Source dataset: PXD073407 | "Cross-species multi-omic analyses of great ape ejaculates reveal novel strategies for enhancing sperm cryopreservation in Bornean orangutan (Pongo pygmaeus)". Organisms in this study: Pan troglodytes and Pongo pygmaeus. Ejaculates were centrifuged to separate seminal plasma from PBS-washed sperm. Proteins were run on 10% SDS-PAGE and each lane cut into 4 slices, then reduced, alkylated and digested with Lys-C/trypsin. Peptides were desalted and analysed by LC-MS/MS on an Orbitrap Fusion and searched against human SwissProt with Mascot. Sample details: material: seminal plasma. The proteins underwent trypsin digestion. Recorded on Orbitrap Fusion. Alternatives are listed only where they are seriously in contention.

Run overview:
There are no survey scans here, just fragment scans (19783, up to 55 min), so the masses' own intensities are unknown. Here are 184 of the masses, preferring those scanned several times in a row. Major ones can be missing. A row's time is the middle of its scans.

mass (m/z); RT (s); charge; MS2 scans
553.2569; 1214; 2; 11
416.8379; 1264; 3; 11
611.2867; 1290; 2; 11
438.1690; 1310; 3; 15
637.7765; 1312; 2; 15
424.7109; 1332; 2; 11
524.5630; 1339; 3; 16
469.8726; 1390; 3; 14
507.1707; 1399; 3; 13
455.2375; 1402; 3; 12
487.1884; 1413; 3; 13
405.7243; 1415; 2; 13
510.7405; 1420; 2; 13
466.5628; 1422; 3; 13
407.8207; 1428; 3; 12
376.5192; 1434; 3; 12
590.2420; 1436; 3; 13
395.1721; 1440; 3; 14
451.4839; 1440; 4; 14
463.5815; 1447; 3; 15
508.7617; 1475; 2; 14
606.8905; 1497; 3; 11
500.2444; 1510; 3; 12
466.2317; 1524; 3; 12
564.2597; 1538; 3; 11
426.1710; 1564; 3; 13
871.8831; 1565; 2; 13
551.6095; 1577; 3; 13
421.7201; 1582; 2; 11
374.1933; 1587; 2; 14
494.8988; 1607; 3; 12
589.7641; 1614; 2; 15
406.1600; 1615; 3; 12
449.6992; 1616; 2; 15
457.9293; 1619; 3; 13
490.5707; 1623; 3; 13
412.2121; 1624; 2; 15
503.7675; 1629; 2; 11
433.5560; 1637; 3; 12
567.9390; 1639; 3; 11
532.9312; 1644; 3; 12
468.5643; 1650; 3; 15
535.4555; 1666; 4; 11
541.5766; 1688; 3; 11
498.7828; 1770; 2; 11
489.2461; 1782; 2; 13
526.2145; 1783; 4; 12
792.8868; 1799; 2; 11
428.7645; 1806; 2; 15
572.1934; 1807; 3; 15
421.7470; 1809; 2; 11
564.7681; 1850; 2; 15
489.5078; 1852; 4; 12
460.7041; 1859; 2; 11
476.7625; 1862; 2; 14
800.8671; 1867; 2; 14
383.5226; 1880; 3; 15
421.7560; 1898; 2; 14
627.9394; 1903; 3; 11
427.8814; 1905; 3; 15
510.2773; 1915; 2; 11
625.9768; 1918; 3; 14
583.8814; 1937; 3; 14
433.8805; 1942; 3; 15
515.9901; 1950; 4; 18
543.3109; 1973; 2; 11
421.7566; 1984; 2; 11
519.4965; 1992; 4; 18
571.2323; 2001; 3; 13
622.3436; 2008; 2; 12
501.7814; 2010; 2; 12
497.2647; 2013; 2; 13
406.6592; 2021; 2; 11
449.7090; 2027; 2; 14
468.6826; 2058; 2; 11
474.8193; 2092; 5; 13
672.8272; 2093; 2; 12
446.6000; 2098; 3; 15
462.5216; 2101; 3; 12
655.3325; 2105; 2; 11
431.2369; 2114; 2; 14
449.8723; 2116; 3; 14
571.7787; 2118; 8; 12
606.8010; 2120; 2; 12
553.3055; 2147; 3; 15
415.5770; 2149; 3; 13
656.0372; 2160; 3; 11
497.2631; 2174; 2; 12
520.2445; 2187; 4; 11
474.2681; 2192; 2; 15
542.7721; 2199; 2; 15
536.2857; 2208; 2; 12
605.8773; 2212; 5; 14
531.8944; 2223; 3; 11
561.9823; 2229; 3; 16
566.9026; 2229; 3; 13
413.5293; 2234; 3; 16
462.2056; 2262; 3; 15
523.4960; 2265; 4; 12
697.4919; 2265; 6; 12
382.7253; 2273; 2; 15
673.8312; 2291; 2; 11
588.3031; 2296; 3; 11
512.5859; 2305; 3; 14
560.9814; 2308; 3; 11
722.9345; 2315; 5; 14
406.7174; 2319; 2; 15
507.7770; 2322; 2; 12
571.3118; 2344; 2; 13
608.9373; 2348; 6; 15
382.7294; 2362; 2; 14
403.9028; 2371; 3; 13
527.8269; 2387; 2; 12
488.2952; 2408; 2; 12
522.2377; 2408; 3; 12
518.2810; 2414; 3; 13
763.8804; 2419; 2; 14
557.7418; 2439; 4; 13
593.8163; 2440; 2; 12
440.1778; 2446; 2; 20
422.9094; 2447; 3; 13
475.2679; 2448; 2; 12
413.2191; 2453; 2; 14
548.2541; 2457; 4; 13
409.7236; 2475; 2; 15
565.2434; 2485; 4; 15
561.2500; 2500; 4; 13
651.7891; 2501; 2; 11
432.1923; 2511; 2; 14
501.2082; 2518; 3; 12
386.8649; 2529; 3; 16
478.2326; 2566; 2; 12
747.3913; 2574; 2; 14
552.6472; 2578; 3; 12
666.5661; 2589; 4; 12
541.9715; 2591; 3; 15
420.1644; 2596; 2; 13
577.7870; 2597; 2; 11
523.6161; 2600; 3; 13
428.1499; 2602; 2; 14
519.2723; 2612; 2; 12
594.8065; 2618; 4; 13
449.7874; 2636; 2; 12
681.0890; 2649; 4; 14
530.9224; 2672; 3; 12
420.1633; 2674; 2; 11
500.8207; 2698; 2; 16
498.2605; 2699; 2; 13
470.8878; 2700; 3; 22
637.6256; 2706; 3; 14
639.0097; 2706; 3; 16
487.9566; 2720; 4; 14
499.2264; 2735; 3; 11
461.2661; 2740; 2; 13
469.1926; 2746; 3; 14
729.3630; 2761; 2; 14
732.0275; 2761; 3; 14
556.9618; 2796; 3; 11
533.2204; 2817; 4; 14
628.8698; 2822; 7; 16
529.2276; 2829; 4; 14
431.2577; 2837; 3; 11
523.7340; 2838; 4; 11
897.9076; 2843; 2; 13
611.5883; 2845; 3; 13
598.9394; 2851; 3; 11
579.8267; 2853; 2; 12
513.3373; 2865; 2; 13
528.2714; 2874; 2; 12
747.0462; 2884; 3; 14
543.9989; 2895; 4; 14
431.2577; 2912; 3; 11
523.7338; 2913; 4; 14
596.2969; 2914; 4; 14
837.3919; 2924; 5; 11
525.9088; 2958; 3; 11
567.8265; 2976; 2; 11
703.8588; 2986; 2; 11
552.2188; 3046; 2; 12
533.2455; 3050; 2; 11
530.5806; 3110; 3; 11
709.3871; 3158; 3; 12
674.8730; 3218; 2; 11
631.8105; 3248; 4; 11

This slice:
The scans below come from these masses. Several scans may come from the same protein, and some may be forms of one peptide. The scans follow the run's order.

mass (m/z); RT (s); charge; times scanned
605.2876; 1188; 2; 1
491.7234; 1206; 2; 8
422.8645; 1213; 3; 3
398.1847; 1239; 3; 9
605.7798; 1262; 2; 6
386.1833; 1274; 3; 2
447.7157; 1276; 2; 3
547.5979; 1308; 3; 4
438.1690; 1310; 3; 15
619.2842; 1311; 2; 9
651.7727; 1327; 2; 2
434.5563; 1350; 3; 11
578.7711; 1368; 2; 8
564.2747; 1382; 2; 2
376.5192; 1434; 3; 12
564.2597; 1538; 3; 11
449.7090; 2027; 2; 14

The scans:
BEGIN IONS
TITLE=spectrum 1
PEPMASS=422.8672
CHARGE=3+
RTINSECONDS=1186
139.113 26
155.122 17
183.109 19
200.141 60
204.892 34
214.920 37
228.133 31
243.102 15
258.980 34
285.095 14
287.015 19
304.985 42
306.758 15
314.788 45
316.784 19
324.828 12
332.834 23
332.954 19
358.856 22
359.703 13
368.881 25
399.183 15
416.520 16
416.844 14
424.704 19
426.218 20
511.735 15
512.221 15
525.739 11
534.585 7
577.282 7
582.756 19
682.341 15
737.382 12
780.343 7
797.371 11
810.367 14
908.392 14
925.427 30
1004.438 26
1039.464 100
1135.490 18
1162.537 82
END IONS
Annotation: 200.141 a2, 228.133 b2, 399.183 y6 2+, 426.218 y3, 682.341 y5, 780.343 y6-NH3, 797.371 y6, 908.392 y7-NH3, 925.427 y7, 1039.464 y8
Best hit: NLNQDQQH[Carbamidomethyl]GR, favoured, 70%; anything else, outside chance, 30%
Protein: Semenogelin I isoform a preproprotein (SEMG1, A4K2P2), if the peptide is right

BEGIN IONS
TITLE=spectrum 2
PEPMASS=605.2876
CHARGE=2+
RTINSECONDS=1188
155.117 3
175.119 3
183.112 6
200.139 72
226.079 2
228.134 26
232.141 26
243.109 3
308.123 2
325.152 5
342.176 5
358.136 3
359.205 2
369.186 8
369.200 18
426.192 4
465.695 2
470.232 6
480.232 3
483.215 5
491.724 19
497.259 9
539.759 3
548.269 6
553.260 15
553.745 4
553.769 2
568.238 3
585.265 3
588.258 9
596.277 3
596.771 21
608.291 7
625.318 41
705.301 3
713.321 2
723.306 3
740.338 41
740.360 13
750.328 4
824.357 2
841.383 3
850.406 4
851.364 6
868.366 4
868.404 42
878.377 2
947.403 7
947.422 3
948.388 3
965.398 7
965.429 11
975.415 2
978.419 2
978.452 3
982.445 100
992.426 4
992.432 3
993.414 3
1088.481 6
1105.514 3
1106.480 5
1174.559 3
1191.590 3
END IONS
Annotation: 175.119 y1, 200.139 a2, 228.134 b2, 232.141 y2, 243.109 NQ internal, 325.152 b3-NH3, 342.176 b3, 358.136 NQD internal, 369.200 y3, 426.192 y7-NH3 2+, 470.232 b4, 480.232 y4-NH3, 483.215 y8-NH3 2+, 491.724 y8 2+, 497.259 y4, 539.759 y9-NH3 2+, 548.269 y9 2+, 568.238 b5-NH3, 585.265 b5, 596.771 precursor-NH3 2+, 608.291 y5-NH3, 625.318 y5, 713.321 b6, 740.338 y6, 824.357 b7-NH3, 841.383 b7, 868.404 y7, 965.429 y8-NH3, 982.445 y8
Best hit: NLNQDQQHGR, secure, 99%
Protein: Semenogelin I isoform a preproprotein (SEMG1, A4K2P2)

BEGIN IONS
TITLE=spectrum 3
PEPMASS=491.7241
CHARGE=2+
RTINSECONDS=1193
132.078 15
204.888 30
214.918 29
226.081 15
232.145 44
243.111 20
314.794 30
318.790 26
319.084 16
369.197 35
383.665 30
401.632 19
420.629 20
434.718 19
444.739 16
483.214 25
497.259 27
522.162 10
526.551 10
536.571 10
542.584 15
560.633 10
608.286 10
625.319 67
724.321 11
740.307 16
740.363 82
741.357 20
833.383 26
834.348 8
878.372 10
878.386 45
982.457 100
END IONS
Against scan 2, the neutral mass is about 227.13 Da lighter. Shared peaks include scan 2's y2, y3, y4 and y5. Shifted by that mass: scan 2's b4 to 243.111 (b2 here).
Annotation: 226.081 b2-NH3, 232.145 y2, 243.111 b2, 369.197 y3, 483.214 precursor-NH3 2+, 497.259 y4, 608.286 y5-NH3, 625.319 y5
Best hit: NQDQQHGR, secure, 99%
Protein: Semenogelin I isoform a preproprotein (SEMG1, A4K2P2)

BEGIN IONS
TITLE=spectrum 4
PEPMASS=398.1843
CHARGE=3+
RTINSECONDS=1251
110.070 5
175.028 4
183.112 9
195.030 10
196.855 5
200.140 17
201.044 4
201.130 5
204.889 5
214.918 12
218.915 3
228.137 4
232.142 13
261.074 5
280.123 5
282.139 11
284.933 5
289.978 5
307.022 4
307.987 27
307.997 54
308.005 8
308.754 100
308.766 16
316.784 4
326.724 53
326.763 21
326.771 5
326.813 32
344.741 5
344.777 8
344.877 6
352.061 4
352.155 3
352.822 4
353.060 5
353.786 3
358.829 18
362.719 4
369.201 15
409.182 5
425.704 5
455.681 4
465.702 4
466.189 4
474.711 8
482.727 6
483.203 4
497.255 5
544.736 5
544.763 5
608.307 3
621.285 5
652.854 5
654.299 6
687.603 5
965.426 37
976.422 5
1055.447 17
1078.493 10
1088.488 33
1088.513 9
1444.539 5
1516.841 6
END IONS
Annotation: 110.070 immonium H, 200.140 a2, 228.137 b2, 232.142 y2, 369.201 y3, 425.704 y7-H2O 2+, 483.203 y8 2+, 497.255 y4, 965.426 y8, 1078.493 y9
Best hit: NLN[Ammonia-loss]QDQQHGR, outside chance, 25%; NLNQ[Ammonia-loss]DQQHGR, outside chance, 5%; NLNQDQ[Ammonia-loss]QHGR, outside chance, 5%; anything else, favoured, 65%
Protein: Semenogelin I isoform a preproprotein (SEMG1, A4K2P2), if the peptide is right

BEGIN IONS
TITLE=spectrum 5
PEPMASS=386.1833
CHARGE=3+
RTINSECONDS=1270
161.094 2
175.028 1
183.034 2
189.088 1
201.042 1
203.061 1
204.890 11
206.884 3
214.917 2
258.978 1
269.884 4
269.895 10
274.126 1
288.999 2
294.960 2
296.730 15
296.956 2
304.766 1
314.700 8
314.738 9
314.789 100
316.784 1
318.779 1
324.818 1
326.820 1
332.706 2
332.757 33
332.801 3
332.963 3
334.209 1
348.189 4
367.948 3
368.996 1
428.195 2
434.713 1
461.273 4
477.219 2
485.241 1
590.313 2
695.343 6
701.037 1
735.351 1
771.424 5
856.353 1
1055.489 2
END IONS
Annotation: 161.094 a2, 189.088 b2, 428.195 y7 2+, 695.343 y6, 1055.489 y9
Best hit: TSLC[Carbamidomethyl]PAHQDK, uncertain, 60%; anything else, uncertain, 40%
Protein: Semenogelin I isoform a preproprotein (SEMG1, A4K2P2), if the peptide is right

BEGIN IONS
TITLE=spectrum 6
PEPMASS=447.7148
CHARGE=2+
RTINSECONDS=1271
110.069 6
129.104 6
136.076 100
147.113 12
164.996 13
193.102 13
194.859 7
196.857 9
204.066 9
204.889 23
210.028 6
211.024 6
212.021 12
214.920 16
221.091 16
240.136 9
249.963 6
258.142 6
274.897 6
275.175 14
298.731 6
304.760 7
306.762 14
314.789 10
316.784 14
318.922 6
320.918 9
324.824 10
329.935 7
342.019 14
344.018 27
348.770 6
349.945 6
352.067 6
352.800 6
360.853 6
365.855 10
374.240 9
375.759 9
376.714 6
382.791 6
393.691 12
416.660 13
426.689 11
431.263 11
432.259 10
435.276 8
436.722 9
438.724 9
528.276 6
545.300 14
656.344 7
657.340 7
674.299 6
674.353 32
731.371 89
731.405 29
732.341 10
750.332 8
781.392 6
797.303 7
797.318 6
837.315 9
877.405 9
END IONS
Annotation: 129.104 y1-H2O, 136.076 immonium Y, 147.113 y1, 221.091 b2, 258.142 y2-NH3, 275.175 y2, 374.240 y3, 431.263 y4, 528.276 y5-NH3, 545.300 y5, 656.344 y6-H2O, 674.353 y6, 731.371 y7
Best hit: YGENGVQK, secure, 99%
Protein: Semenogelin I isoform a preproprotein (SEMG1, A4K2P2)

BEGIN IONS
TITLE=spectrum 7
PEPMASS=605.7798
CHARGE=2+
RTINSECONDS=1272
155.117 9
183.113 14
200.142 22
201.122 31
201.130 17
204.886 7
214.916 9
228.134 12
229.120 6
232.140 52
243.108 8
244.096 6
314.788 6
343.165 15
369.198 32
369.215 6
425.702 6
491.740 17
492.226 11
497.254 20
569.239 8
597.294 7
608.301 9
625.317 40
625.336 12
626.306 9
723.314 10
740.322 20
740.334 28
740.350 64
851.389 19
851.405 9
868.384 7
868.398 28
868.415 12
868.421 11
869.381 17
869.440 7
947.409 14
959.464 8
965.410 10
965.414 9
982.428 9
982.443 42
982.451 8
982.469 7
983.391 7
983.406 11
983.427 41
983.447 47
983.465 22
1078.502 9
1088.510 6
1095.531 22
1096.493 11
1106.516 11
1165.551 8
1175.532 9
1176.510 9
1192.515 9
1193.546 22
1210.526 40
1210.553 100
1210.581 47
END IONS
Against scan 2, this peptide measures about 0.98 Da heavier. Shared peaks include that scan's b2, y2, y3, y4, y5, y6 and y7. Moved by the same mass, divided by the ion's charge: scan 2's b3 to 343.165, y8 to 983.427, y8 2+ to 492.226.
Annotation: 200.142 a2, 228.134 b2, 232.140 y2, 343.165 b3, 369.198 y3, 425.702 y7-H2O 2+, 492.226 y8 2+, 497.254 y4, 608.301 y5-NH3, 625.317 y5, 723.314 y6-NH3, 740.350 y6, 851.389 y7-NH3, 868.398 y7, 965.414 y8-H2O, 983.427 y8, 1078.502 y9-H2O, 1096.493 y9, 1210.553 precursor
Best hit: NLN[Deamidated]QDQQHGR, favoured, 65%; N[Deamidated]LNQDQQHGR, outside chance, 30%
Protein: Semenogelin I isoform a preproprotein (SEMG1, A4K2P2)

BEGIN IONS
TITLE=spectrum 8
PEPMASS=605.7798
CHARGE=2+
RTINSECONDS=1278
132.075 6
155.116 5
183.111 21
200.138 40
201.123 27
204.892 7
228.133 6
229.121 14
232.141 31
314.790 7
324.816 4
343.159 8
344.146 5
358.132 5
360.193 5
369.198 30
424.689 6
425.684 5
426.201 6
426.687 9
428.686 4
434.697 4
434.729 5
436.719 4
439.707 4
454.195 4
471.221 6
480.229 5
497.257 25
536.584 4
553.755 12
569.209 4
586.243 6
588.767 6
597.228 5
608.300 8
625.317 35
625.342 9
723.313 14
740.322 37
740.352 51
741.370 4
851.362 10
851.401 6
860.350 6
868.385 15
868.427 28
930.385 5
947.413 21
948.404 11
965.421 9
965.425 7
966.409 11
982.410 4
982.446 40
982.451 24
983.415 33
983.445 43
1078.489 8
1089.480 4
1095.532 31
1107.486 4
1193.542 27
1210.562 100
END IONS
Relative to scan 2, the neutral mass is about 0.98 Da heavier. The peaks in common include that scan's y2, y3, y4, y5, y6, y7 and y8. Moved by the same mass: scan 2's b2 to 229.121, b3 to 343.159, b4 to 471.221, b5 to 586.243.
Annotation: 200.138 LN-CO internal, 201.123 a2, 228.133 LN internal, 229.121 b2, 232.141 y2, 343.159 b3, 369.198 y3, 434.697 y7 2+, 454.195 b4-NH3, 471.221 b4, 480.229 y4-NH3, 497.257 y4, 569.209 b5-NH3, 586.243 b5, 608.300 y5-NH3, 625.317 y5, 723.313 y6-NH3, 740.352 y6, 851.362 y7-NH3, 868.385 y7, 965.421 y8-NH3, 982.446 y8, 983.445 y8 isotope, 1078.489 y9-NH3, 1095.532 y9, 1210.562 precursor
Best hit: N[Deamidated]LNQDQQHGR, probable, 95%
Protein: Semenogelin I isoform a preproprotein (SEMG1, A4K2P2)

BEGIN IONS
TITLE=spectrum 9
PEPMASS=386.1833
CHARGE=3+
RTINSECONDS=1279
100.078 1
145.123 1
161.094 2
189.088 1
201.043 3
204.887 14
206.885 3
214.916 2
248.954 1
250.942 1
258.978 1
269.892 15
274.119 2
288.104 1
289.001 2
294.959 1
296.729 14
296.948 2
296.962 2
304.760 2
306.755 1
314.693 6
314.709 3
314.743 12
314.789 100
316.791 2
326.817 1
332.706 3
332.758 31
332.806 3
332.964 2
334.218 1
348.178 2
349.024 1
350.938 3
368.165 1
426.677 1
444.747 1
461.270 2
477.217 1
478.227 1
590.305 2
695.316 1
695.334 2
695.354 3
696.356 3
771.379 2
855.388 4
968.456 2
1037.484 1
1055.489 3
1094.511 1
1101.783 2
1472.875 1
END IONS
Annotation: 161.094 a2, 189.088 b2, 348.178 y6 2+, 695.354 y6, 855.388 y7, 968.456 y8, 1037.484 y9-H2O, 1055.489 y9
Best hit: TSLC[Carbamidomethyl]PAHQDK, uncertain, 45%; anything else, uncertain, 55%
Protein: Semenogelin I isoform a preproprotein (SEMG1, A4K2P2), if the peptide is right

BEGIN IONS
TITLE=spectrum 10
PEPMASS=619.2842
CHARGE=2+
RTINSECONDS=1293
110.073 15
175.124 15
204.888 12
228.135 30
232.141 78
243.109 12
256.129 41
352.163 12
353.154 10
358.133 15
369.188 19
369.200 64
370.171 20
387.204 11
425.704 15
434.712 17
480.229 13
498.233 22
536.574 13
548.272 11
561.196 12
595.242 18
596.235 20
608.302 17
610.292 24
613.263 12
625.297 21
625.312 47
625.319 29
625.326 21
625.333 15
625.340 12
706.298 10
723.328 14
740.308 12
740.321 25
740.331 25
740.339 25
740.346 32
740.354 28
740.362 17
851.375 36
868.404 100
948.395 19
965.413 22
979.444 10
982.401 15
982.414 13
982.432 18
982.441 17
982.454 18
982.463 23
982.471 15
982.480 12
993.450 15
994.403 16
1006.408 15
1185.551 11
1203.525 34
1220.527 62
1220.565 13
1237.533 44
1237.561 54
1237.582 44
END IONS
Against scan 2, this peptide measures about 27.99 Da heavier. The peaks in common include that scan's y2, y3, y5, y6, y7, y8 and y9 2+. Moved by the same mass: that scan's b2 to 256.129, b3 to 370.171, b4 to 498.233, b5 to 613.263.
Annotation: 110.073 immonium H, 228.135 a2, 232.141 y2, 243.109 NQ internal, 256.129 b2, 352.163 b3-H2O, 369.200 y3, 370.171 b3, 425.704 y7-H2O 2+, 434.712 y7 2+, 480.229 b4-H2O, 498.233 b4, 548.272 y9 2+, 595.242 b5-H2O, 596.235 b5-NH3, 608.302 y5-NH3, 610.292 precursor-H2O 2+, 613.263 b5, 625.319 y5, 723.328 y6-NH3, 740.346 y6, 851.375 b7-H2O, 868.404 y7, 965.413 y8-NH3, 982.441 y8
Best hit: [Formyl]-NLNQDQQHGR, probable, 85%; anything else, outside chance, 15%
Protein: Semenogelin I isoform a preproprotein (SEMG1, A4K2P2)

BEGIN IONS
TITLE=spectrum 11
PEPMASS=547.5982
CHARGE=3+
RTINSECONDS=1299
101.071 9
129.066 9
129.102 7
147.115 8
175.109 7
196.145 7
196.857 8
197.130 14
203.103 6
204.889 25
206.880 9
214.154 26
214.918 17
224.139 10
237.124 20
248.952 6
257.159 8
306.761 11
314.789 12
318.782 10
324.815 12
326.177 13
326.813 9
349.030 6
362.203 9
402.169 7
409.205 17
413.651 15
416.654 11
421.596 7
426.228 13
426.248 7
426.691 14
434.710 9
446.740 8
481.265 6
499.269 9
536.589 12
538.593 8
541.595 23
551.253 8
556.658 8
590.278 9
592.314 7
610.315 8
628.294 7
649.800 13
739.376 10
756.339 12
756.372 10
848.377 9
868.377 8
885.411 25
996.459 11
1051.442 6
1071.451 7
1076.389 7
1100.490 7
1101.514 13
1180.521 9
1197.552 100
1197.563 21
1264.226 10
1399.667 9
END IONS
Annotation: 101.071 a1, 129.102 y1-H2O, 147.115 y1, 175.109 TT-CO internal, 203.103 TT internal, 214.154 a2, 224.139 b2-H2O, 326.177 b3-NH3, 362.203 y3, 426.228 b4-H2O, 499.269 y4, 541.595 precursor-H2O 3+, 590.278 y10-H2O 2+, 610.315 b6-H2O, 628.294 y5, 649.800 y11 2+, 739.376 b7-NH3, 756.372 y6, 868.377 y7-NH3, 885.411 y7, 996.459 b9-NH3, 1100.490 y9, 1180.521 y10-NH3, 1197.552 y10, 1399.667 y12
Best hit: QITTPSQEQEHSQK, secure, 99%
Protein: Semenogelin I isoform a preproprotein (SEMG1, A4K2P2)

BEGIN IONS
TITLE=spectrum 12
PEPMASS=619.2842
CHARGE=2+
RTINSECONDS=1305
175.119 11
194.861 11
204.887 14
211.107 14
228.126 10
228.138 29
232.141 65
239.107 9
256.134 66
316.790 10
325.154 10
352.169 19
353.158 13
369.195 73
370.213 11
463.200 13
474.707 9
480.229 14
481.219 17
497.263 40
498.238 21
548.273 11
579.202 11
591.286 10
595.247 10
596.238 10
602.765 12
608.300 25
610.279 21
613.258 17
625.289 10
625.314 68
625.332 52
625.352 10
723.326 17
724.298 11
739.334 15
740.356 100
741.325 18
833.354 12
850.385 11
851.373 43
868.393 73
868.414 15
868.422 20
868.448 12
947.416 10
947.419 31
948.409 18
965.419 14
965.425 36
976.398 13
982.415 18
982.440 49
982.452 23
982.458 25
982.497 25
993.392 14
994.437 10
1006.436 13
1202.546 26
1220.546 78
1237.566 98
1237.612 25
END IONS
Same precursor as scan 10 and at about the same time. Shared peaks include scan 10's b5, y2, y3, y5, y6, y7, y8 and y9 2+.
Annotation: 175.119 y1, 228.138 a2, 232.141 y2, 239.107 b2-NH3, 256.134 b2, 352.169 y3-NH3, 369.195 y3, 480.229 b4-H2O, 497.263 y4, 498.238 b4, 548.273 y9 2+, 595.247 b5-H2O, 596.238 b5-NH3, 608.300 y5-NH3, 610.279 precursor-H2O 2+, 613.258 b5, 625.314 y5, 723.326 y6-NH3, 724.298 b6-NH3, 740.356 y6, 741.325 b6, 850.385 y7-H2O, 851.373 b7-H2O, 868.393 y7, 965.419 y8-NH3, 982.440 y8, 1006.436 b8, 1237.566 precursor
Best hit: [Formyl]-NLNQDQQHGR, probable, 90%
Protein: Semenogelin I isoform a preproprotein (SEMG1, A4K2P2)

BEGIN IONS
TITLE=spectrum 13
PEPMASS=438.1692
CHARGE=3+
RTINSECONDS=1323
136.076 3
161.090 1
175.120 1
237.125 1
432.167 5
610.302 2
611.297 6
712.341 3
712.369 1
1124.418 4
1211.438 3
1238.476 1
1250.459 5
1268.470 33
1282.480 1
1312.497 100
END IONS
Annotation: 136.076 immonium Y, 161.090 a2, 175.120 y1, 432.167 precursor-H2O 3+, 1124.418 y9, 1211.438 y10, 1312.497 precursor
Best hit: TSYQSSSTEER + a calcium ion in place of two protons (+37.947 Da) (site open), uncertain, 40%; anything else, uncertain, 60%
Protein: Semenogelin I isoform a preproprotein (SEMG1, A4K2P2), if the peptide is right

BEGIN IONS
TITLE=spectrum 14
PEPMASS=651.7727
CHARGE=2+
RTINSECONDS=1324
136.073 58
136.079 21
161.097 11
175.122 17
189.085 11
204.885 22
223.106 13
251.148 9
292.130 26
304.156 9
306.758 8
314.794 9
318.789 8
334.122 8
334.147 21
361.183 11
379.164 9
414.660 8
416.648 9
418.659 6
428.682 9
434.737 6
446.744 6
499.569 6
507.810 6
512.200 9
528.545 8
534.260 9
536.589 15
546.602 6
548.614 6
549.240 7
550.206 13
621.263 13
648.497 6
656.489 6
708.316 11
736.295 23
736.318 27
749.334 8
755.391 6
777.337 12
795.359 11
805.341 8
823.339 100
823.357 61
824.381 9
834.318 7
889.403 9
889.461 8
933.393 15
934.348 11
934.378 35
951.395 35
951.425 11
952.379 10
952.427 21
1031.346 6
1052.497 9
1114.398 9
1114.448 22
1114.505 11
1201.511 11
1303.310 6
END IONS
Annotation: 136.073 immonium Y, 175.122 y1, 189.085 b2, 292.130 YQ internal, 304.156 y2, 534.260 y4, 549.240 b5-H2O, 550.206 b5-NH3, 736.318 y6, 805.341 y7-H2O, 823.339 y7, 933.393 y8-H2O, 934.378 y8-NH3, 951.395 y8, 1114.448 y9, 1201.511 y10
Best hit: TSYQSS[Formyl]STEER, outside chance, 30%; TSYQSSS[Formyl]TEER, outside chance, 30%; TSYQS[Formyl]SSTEER, outside chance, 25%; anything else, outside chance, 15%
Protein: Semenogelin I isoform a preproprotein (SEMG1, A4K2P2)

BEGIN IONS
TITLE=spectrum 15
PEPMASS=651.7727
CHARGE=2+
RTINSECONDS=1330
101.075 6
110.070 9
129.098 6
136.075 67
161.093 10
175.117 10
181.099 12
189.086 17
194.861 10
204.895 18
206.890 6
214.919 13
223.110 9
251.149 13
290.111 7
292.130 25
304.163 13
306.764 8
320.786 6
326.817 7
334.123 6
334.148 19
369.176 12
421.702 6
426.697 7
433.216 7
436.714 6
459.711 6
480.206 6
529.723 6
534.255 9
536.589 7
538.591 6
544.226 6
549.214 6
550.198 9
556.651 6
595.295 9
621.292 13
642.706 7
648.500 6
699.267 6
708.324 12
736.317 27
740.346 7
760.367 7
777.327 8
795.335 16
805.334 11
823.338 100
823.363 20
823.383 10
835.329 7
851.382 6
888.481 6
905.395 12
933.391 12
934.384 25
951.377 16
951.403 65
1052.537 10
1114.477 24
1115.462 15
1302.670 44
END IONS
Annotation: 136.075 immonium Y, 161.093 a2, 175.117 y1, 189.086 b2, 292.130 YQ internal, 304.163 y2, 480.206 b4, 534.255 y4, 549.214 y9-NH3 2+, 621.292 y5, 736.317 y6, 805.334 y7-H2O, 823.338 y7, 933.391 y8-H2O, 934.384 y8-NH3, 951.403 y8, 1114.477 y9
Best hit: TSYQSS[Formyl]STEER, uncertain, 55%; TSYQS[Formyl]SSTEER, outside chance, 35%; anything else, outside chance, 10%
Protein: Semenogelin I isoform a preproprotein (SEMG1, A4K2P2)

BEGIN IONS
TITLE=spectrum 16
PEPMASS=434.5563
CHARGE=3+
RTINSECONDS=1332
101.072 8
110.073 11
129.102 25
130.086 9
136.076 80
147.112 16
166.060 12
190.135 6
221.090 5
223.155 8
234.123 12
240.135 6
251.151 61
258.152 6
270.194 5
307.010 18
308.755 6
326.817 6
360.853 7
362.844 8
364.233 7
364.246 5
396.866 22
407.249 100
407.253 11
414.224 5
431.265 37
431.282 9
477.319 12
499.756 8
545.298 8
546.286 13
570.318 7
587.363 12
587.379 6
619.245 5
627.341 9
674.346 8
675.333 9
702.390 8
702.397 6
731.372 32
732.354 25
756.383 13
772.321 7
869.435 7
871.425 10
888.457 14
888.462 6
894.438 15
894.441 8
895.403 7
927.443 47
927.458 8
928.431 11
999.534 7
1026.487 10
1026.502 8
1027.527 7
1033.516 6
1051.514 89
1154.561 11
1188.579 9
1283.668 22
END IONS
Annotation: 101.072 immonium Q, 110.073 immonium H, 129.102 y1-H2O, 130.086 y1-NH3, 136.076 immonium Y, 147.112 y1, 270.194 b2, 407.253 b3, 431.265 y4, 546.286 y5, 570.318 b4, 627.341 b5, 675.333 y6, 732.354 y7, 756.383 b6, 928.431 b8
Best hit: RLHYGEN[Deamidated]GVQK, secure, 98%
Protein: Semenogelin I isoform a preproprotein (SEMG1, A4K2P2)

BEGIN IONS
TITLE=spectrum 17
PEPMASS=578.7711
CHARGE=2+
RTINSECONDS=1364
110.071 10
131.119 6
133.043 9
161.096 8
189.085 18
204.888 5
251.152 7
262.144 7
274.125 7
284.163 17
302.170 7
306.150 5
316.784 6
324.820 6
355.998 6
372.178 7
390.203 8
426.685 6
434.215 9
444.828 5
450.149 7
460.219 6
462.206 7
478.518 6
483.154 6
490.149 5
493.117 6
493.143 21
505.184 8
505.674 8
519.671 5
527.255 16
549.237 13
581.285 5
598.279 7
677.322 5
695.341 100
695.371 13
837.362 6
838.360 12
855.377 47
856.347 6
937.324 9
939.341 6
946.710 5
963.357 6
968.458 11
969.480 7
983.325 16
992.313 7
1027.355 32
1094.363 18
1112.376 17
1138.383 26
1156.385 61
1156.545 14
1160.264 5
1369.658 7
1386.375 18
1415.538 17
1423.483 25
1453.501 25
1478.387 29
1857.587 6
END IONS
Annotation: 110.071 immonium H, 133.043 immonium C(cam), 189.085 b2, 262.144 y2, 284.163 b3-H2O, 302.170 b3, 390.203 y3, 434.215 PAHQ internal, 462.206 b4, 527.255 y4, 549.237 PAHQD internal, 695.341 y6, 837.362 y7-H2O, 838.360 y7-NH3, 855.377 y7, 968.458 y8, 1156.545 precursor
Best hit: TSLC[Carbamidomethyl]PAHQDK, secure, 99%
Protein: Semenogelin I isoform a preproprotein (SEMG1, A4K2P2)

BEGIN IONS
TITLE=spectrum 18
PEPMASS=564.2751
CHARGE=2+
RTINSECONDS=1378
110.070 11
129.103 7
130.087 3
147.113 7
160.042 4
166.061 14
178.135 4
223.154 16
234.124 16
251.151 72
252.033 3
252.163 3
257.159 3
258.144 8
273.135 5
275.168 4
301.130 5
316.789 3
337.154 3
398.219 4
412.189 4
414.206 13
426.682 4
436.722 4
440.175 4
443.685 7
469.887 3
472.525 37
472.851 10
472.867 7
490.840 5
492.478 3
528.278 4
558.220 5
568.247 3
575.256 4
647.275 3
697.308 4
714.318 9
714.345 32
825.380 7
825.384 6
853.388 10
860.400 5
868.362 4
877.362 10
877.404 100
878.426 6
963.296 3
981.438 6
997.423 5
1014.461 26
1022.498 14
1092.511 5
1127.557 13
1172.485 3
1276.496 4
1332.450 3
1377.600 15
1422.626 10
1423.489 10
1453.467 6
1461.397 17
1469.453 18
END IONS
Annotation: 110.070 immonium H, 129.103 y1-H2O, 130.087 y1-NH3, 147.113 y1, 223.154 a2, 251.151 b2, 257.159 y2-H2O, 258.144 y2-NH3, 273.135 HY-CO internal, 275.168 y2, 301.130 HY internal, 414.206 b3, 528.278 y5, 697.308 y7-NH3, 714.345 y7, 825.384 a8, 853.388 b8, 877.404 y8, 981.438 b9, 997.423 y9-NH3, 1014.461 y9
Best hit: LHYGEN[Ammonia-loss]GVQK, favoured, 65%; anything else, outside chance, 35%
Protein: Semenogelin I isoform a preproprotein (SEMG1, A4K2P2), if the peptide is right

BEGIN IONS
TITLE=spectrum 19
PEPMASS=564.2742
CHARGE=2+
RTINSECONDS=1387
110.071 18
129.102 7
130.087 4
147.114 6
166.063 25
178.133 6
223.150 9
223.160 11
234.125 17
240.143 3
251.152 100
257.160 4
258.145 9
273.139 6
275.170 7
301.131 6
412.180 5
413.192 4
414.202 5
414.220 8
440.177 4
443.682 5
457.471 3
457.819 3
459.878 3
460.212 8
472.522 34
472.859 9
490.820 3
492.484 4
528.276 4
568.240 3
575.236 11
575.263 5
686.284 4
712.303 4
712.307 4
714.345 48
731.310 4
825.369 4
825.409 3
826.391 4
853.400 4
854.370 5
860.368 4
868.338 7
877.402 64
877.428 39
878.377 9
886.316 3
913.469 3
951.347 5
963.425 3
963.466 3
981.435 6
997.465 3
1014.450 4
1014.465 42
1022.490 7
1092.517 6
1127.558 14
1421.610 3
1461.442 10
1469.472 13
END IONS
Annotation: 110.071 immonium H, 129.102 y1-H2O, 130.087 y1-NH3, 147.114 y1, 223.160 a2, 251.152 b2, 257.160 y2-H2O, 258.145 y2-NH3, 275.170 y2, 301.131 HY internal, 414.220 b3, 528.276 y5, 714.345 y7, 853.400 b8, 860.368 y8-NH3, 877.402 y8, 963.425 b9-H2O, 981.435 b9, 1014.465 y9, 1127.558 precursor
Best hit: LHYGEN[Ammonia-loss]GVQK, favoured, 70%; anything else, outside chance, 30%
Protein: Semenogelin I isoform a preproprotein (SEMG1, A4K2P2), if the peptide is right

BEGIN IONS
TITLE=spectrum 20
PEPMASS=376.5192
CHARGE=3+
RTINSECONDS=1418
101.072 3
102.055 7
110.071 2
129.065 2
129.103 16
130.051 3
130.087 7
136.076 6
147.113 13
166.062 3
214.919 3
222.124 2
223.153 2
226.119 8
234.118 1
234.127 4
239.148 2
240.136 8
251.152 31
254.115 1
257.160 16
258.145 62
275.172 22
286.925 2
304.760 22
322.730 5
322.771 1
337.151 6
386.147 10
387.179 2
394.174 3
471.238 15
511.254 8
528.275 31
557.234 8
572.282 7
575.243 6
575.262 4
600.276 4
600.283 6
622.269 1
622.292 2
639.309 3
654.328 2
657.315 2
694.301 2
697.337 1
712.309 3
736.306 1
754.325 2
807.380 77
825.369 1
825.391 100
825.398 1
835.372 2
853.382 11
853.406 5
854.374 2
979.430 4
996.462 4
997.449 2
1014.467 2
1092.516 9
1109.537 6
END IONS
Annotation: 101.072 immonium Q, 102.055 immonium E, 110.071 immonium H, 129.103 y1-H2O, 130.087 y1-NH3, 136.076 immonium Y, 147.113 y1, 223.153 a2, 251.152 b2, 254.115 N[Ammonia-loss]GV internal, 257.160 y2-H2O, 258.145 y2-NH3, 275.172 y2, 471.238 b4, 511.254 y5-NH3, 528.275 y5, 572.282 a5, 600.276 b5, 639.309 y6-H2O, 657.315 y6, 736.306 b7-H2O, 754.325 b7, 825.391 a8, 835.372 b8-H2O, 853.382 b8, 996.462 y9-H2O, 997.449 y9-NH3, 1014.467 y9
Best hit: LHYGEN[Ammonia-loss]GVQK, favoured, 70%; anything else, outside chance, 30%
Protein: Semenogelin I isoform a preproprotein (SEMG1, A4K2P2), if the peptide is right

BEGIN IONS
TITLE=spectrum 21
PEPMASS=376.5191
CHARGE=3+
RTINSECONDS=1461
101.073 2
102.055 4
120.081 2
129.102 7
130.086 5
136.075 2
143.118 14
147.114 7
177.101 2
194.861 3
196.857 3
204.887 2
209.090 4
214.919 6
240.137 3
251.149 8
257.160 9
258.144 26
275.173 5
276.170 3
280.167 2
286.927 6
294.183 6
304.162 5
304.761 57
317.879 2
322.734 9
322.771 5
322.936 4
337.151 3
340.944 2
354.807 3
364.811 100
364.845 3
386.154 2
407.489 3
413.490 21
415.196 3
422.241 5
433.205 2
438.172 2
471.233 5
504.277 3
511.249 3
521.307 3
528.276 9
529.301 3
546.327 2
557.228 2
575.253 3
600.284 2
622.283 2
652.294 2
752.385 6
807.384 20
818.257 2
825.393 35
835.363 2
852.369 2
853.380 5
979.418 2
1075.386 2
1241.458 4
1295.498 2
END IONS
Annotation: 102.055 immonium E, 129.102 y1-H2O, 130.086 y1-NH3, 136.075 immonium Y, 147.114 y1, 251.149 b2, 257.160 y2-H2O, 258.144 y2-NH3, 275.173 y2, 471.233 b4, 511.249 y5-NH3, 528.276 y5, 600.284 b5, 825.393 a8, 835.363 b8-H2O, 853.380 b8
Best hit: LHYGEN[Ammonia-loss]GVQK, favoured, 75%; anything else, outside chance, 25%
Protein: Semenogelin I isoform a preproprotein (SEMG1, A4K2P2), if the peptide is right

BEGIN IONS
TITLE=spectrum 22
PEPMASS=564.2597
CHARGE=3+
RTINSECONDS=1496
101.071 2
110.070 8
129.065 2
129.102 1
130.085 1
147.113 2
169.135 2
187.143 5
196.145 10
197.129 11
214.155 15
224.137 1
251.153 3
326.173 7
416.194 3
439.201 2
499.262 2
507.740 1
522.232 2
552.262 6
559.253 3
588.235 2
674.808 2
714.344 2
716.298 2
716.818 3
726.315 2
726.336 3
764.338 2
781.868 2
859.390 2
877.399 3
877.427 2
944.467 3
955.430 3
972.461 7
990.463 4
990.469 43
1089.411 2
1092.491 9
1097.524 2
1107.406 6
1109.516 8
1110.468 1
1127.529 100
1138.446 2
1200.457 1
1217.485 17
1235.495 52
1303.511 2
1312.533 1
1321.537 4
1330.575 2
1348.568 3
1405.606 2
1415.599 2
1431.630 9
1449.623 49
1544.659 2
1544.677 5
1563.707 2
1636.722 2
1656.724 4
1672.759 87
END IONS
Annotation: 101.071 a1, 110.070 immonium H, 129.102 y1-H2O, 130.085 y1-NH3, 147.113 y1, 214.155 a2, 224.137 b2-H2O, 326.173 b3-NH3, 499.262 y4, 674.808 y11 2+, 716.818 y12-NH3 2+, 764.338 b13-NH3 2+, 781.868 y13 2+, 1138.446 y9, 1217.485 y10-H2O, 1235.495 y10, 1312.533 b11-NH3, 1330.575 y11-H2O, 1348.568 y11, 1431.630 y12-H2O, 1449.623 y12, 1544.677 b13
Best hit: QITIPSQEQEHSQK and a potassium ion in place of a proton (+37.956 Da), position not fixed by the fragments, probable, 90%
Protein: Semenogelin I isoform a preproprotein (SEMG1, A4K2P2)

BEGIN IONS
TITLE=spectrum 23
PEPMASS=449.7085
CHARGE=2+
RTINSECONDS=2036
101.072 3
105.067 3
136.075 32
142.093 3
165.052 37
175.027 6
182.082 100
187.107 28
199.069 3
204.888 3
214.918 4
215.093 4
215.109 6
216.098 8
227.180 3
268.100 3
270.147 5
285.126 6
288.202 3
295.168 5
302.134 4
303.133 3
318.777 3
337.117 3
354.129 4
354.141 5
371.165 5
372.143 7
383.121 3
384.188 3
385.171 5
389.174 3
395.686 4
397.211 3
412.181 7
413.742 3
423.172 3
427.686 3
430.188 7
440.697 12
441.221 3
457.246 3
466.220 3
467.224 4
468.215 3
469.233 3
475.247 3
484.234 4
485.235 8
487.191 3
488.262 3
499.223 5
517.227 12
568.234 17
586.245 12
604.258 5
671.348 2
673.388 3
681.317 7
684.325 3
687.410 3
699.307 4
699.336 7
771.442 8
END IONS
Annotation: 101.072 immonium Q, 136.075 immonium Y, 182.082 y1, 187.107 a2, 216.098 SQ internal, 295.168 y2, 302.134 b3, 303.133 SQS internal, 412.181 b4-H2O, 430.188 b4, 440.697 precursor-H2O 2+, 469.233 y4, 499.223 b5-H2O, 517.227 b5, 586.245 b6-H2O, 604.258 b6, 684.325 y6, 699.336 b7-H2O
Best hit: DVSQSSIY, secure, 98%
Protein: Semenogelin I isoform a preproprotein (SEMG1, A4K2P2)

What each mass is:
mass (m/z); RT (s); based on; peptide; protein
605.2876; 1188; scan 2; NLNQDQQHGR; SEMG1
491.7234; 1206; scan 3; NQDQQHGR; SEMG1
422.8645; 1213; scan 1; NLNQDQQH[Carbamidomethyl]GR (uncertain); SEMG1, if the peptide is right
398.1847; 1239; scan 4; NLN[Ammonia-loss]QDQQHGR (only a guess); SEMG1, if the peptide is right
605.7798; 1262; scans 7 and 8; N[Deamidated]LNQDQQHGR; SEMG1
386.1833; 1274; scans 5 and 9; TSLC[Carbamidomethyl]PAHQDK (uncertain); SEMG1, if the peptide is right
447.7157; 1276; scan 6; YGENGVQK; SEMG1
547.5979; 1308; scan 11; QITTPSQEQEHSQK; SEMG1
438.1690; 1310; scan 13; TSYQSSSTEER and a calcium ion in place of two protons (+37.947 Da), position not fixed by the fragments (only a guess); SEMG1, if the peptide is right
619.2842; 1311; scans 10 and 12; [Formyl]-NLNQDQQHGR; SEMG1
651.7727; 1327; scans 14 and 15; TSYQSS[Formyl]STEER (site uncertain); SEMG1
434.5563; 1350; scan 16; RLHYGEN[Deamidated]GVQK; SEMG1
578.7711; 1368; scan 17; TSLC[Carbamidomethyl]PAHQDK; SEMG1
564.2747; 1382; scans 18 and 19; LHYGEN[Ammonia-loss]GVQK (uncertain); SEMG1, if the peptide is right
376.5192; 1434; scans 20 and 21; LHYGEN[Ammonia-loss]GVQK (uncertain); SEMG1, if the peptide is right
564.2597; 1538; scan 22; QITIPSQEQEHSQK + a potassium ion in place of a proton (+37.956 Da) (site open); SEMG1
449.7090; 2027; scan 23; DVSQSSIY; SEMG1

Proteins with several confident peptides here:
- Scans 2, 3, 6, 7, 8, 10, 11, 12, 14, 15, 16, 17, 22 and 23: 9 peptides of Semenogelin I isoform a preproprotein (SEMG1, A4K2P2). These scans cover residues 236-245, 272-281, 286-315, 329-342 and 389-402 of its 702 residues. Scans 1, 4, 5, 9, 13, 18, 19, 20 and 21 may belong here too.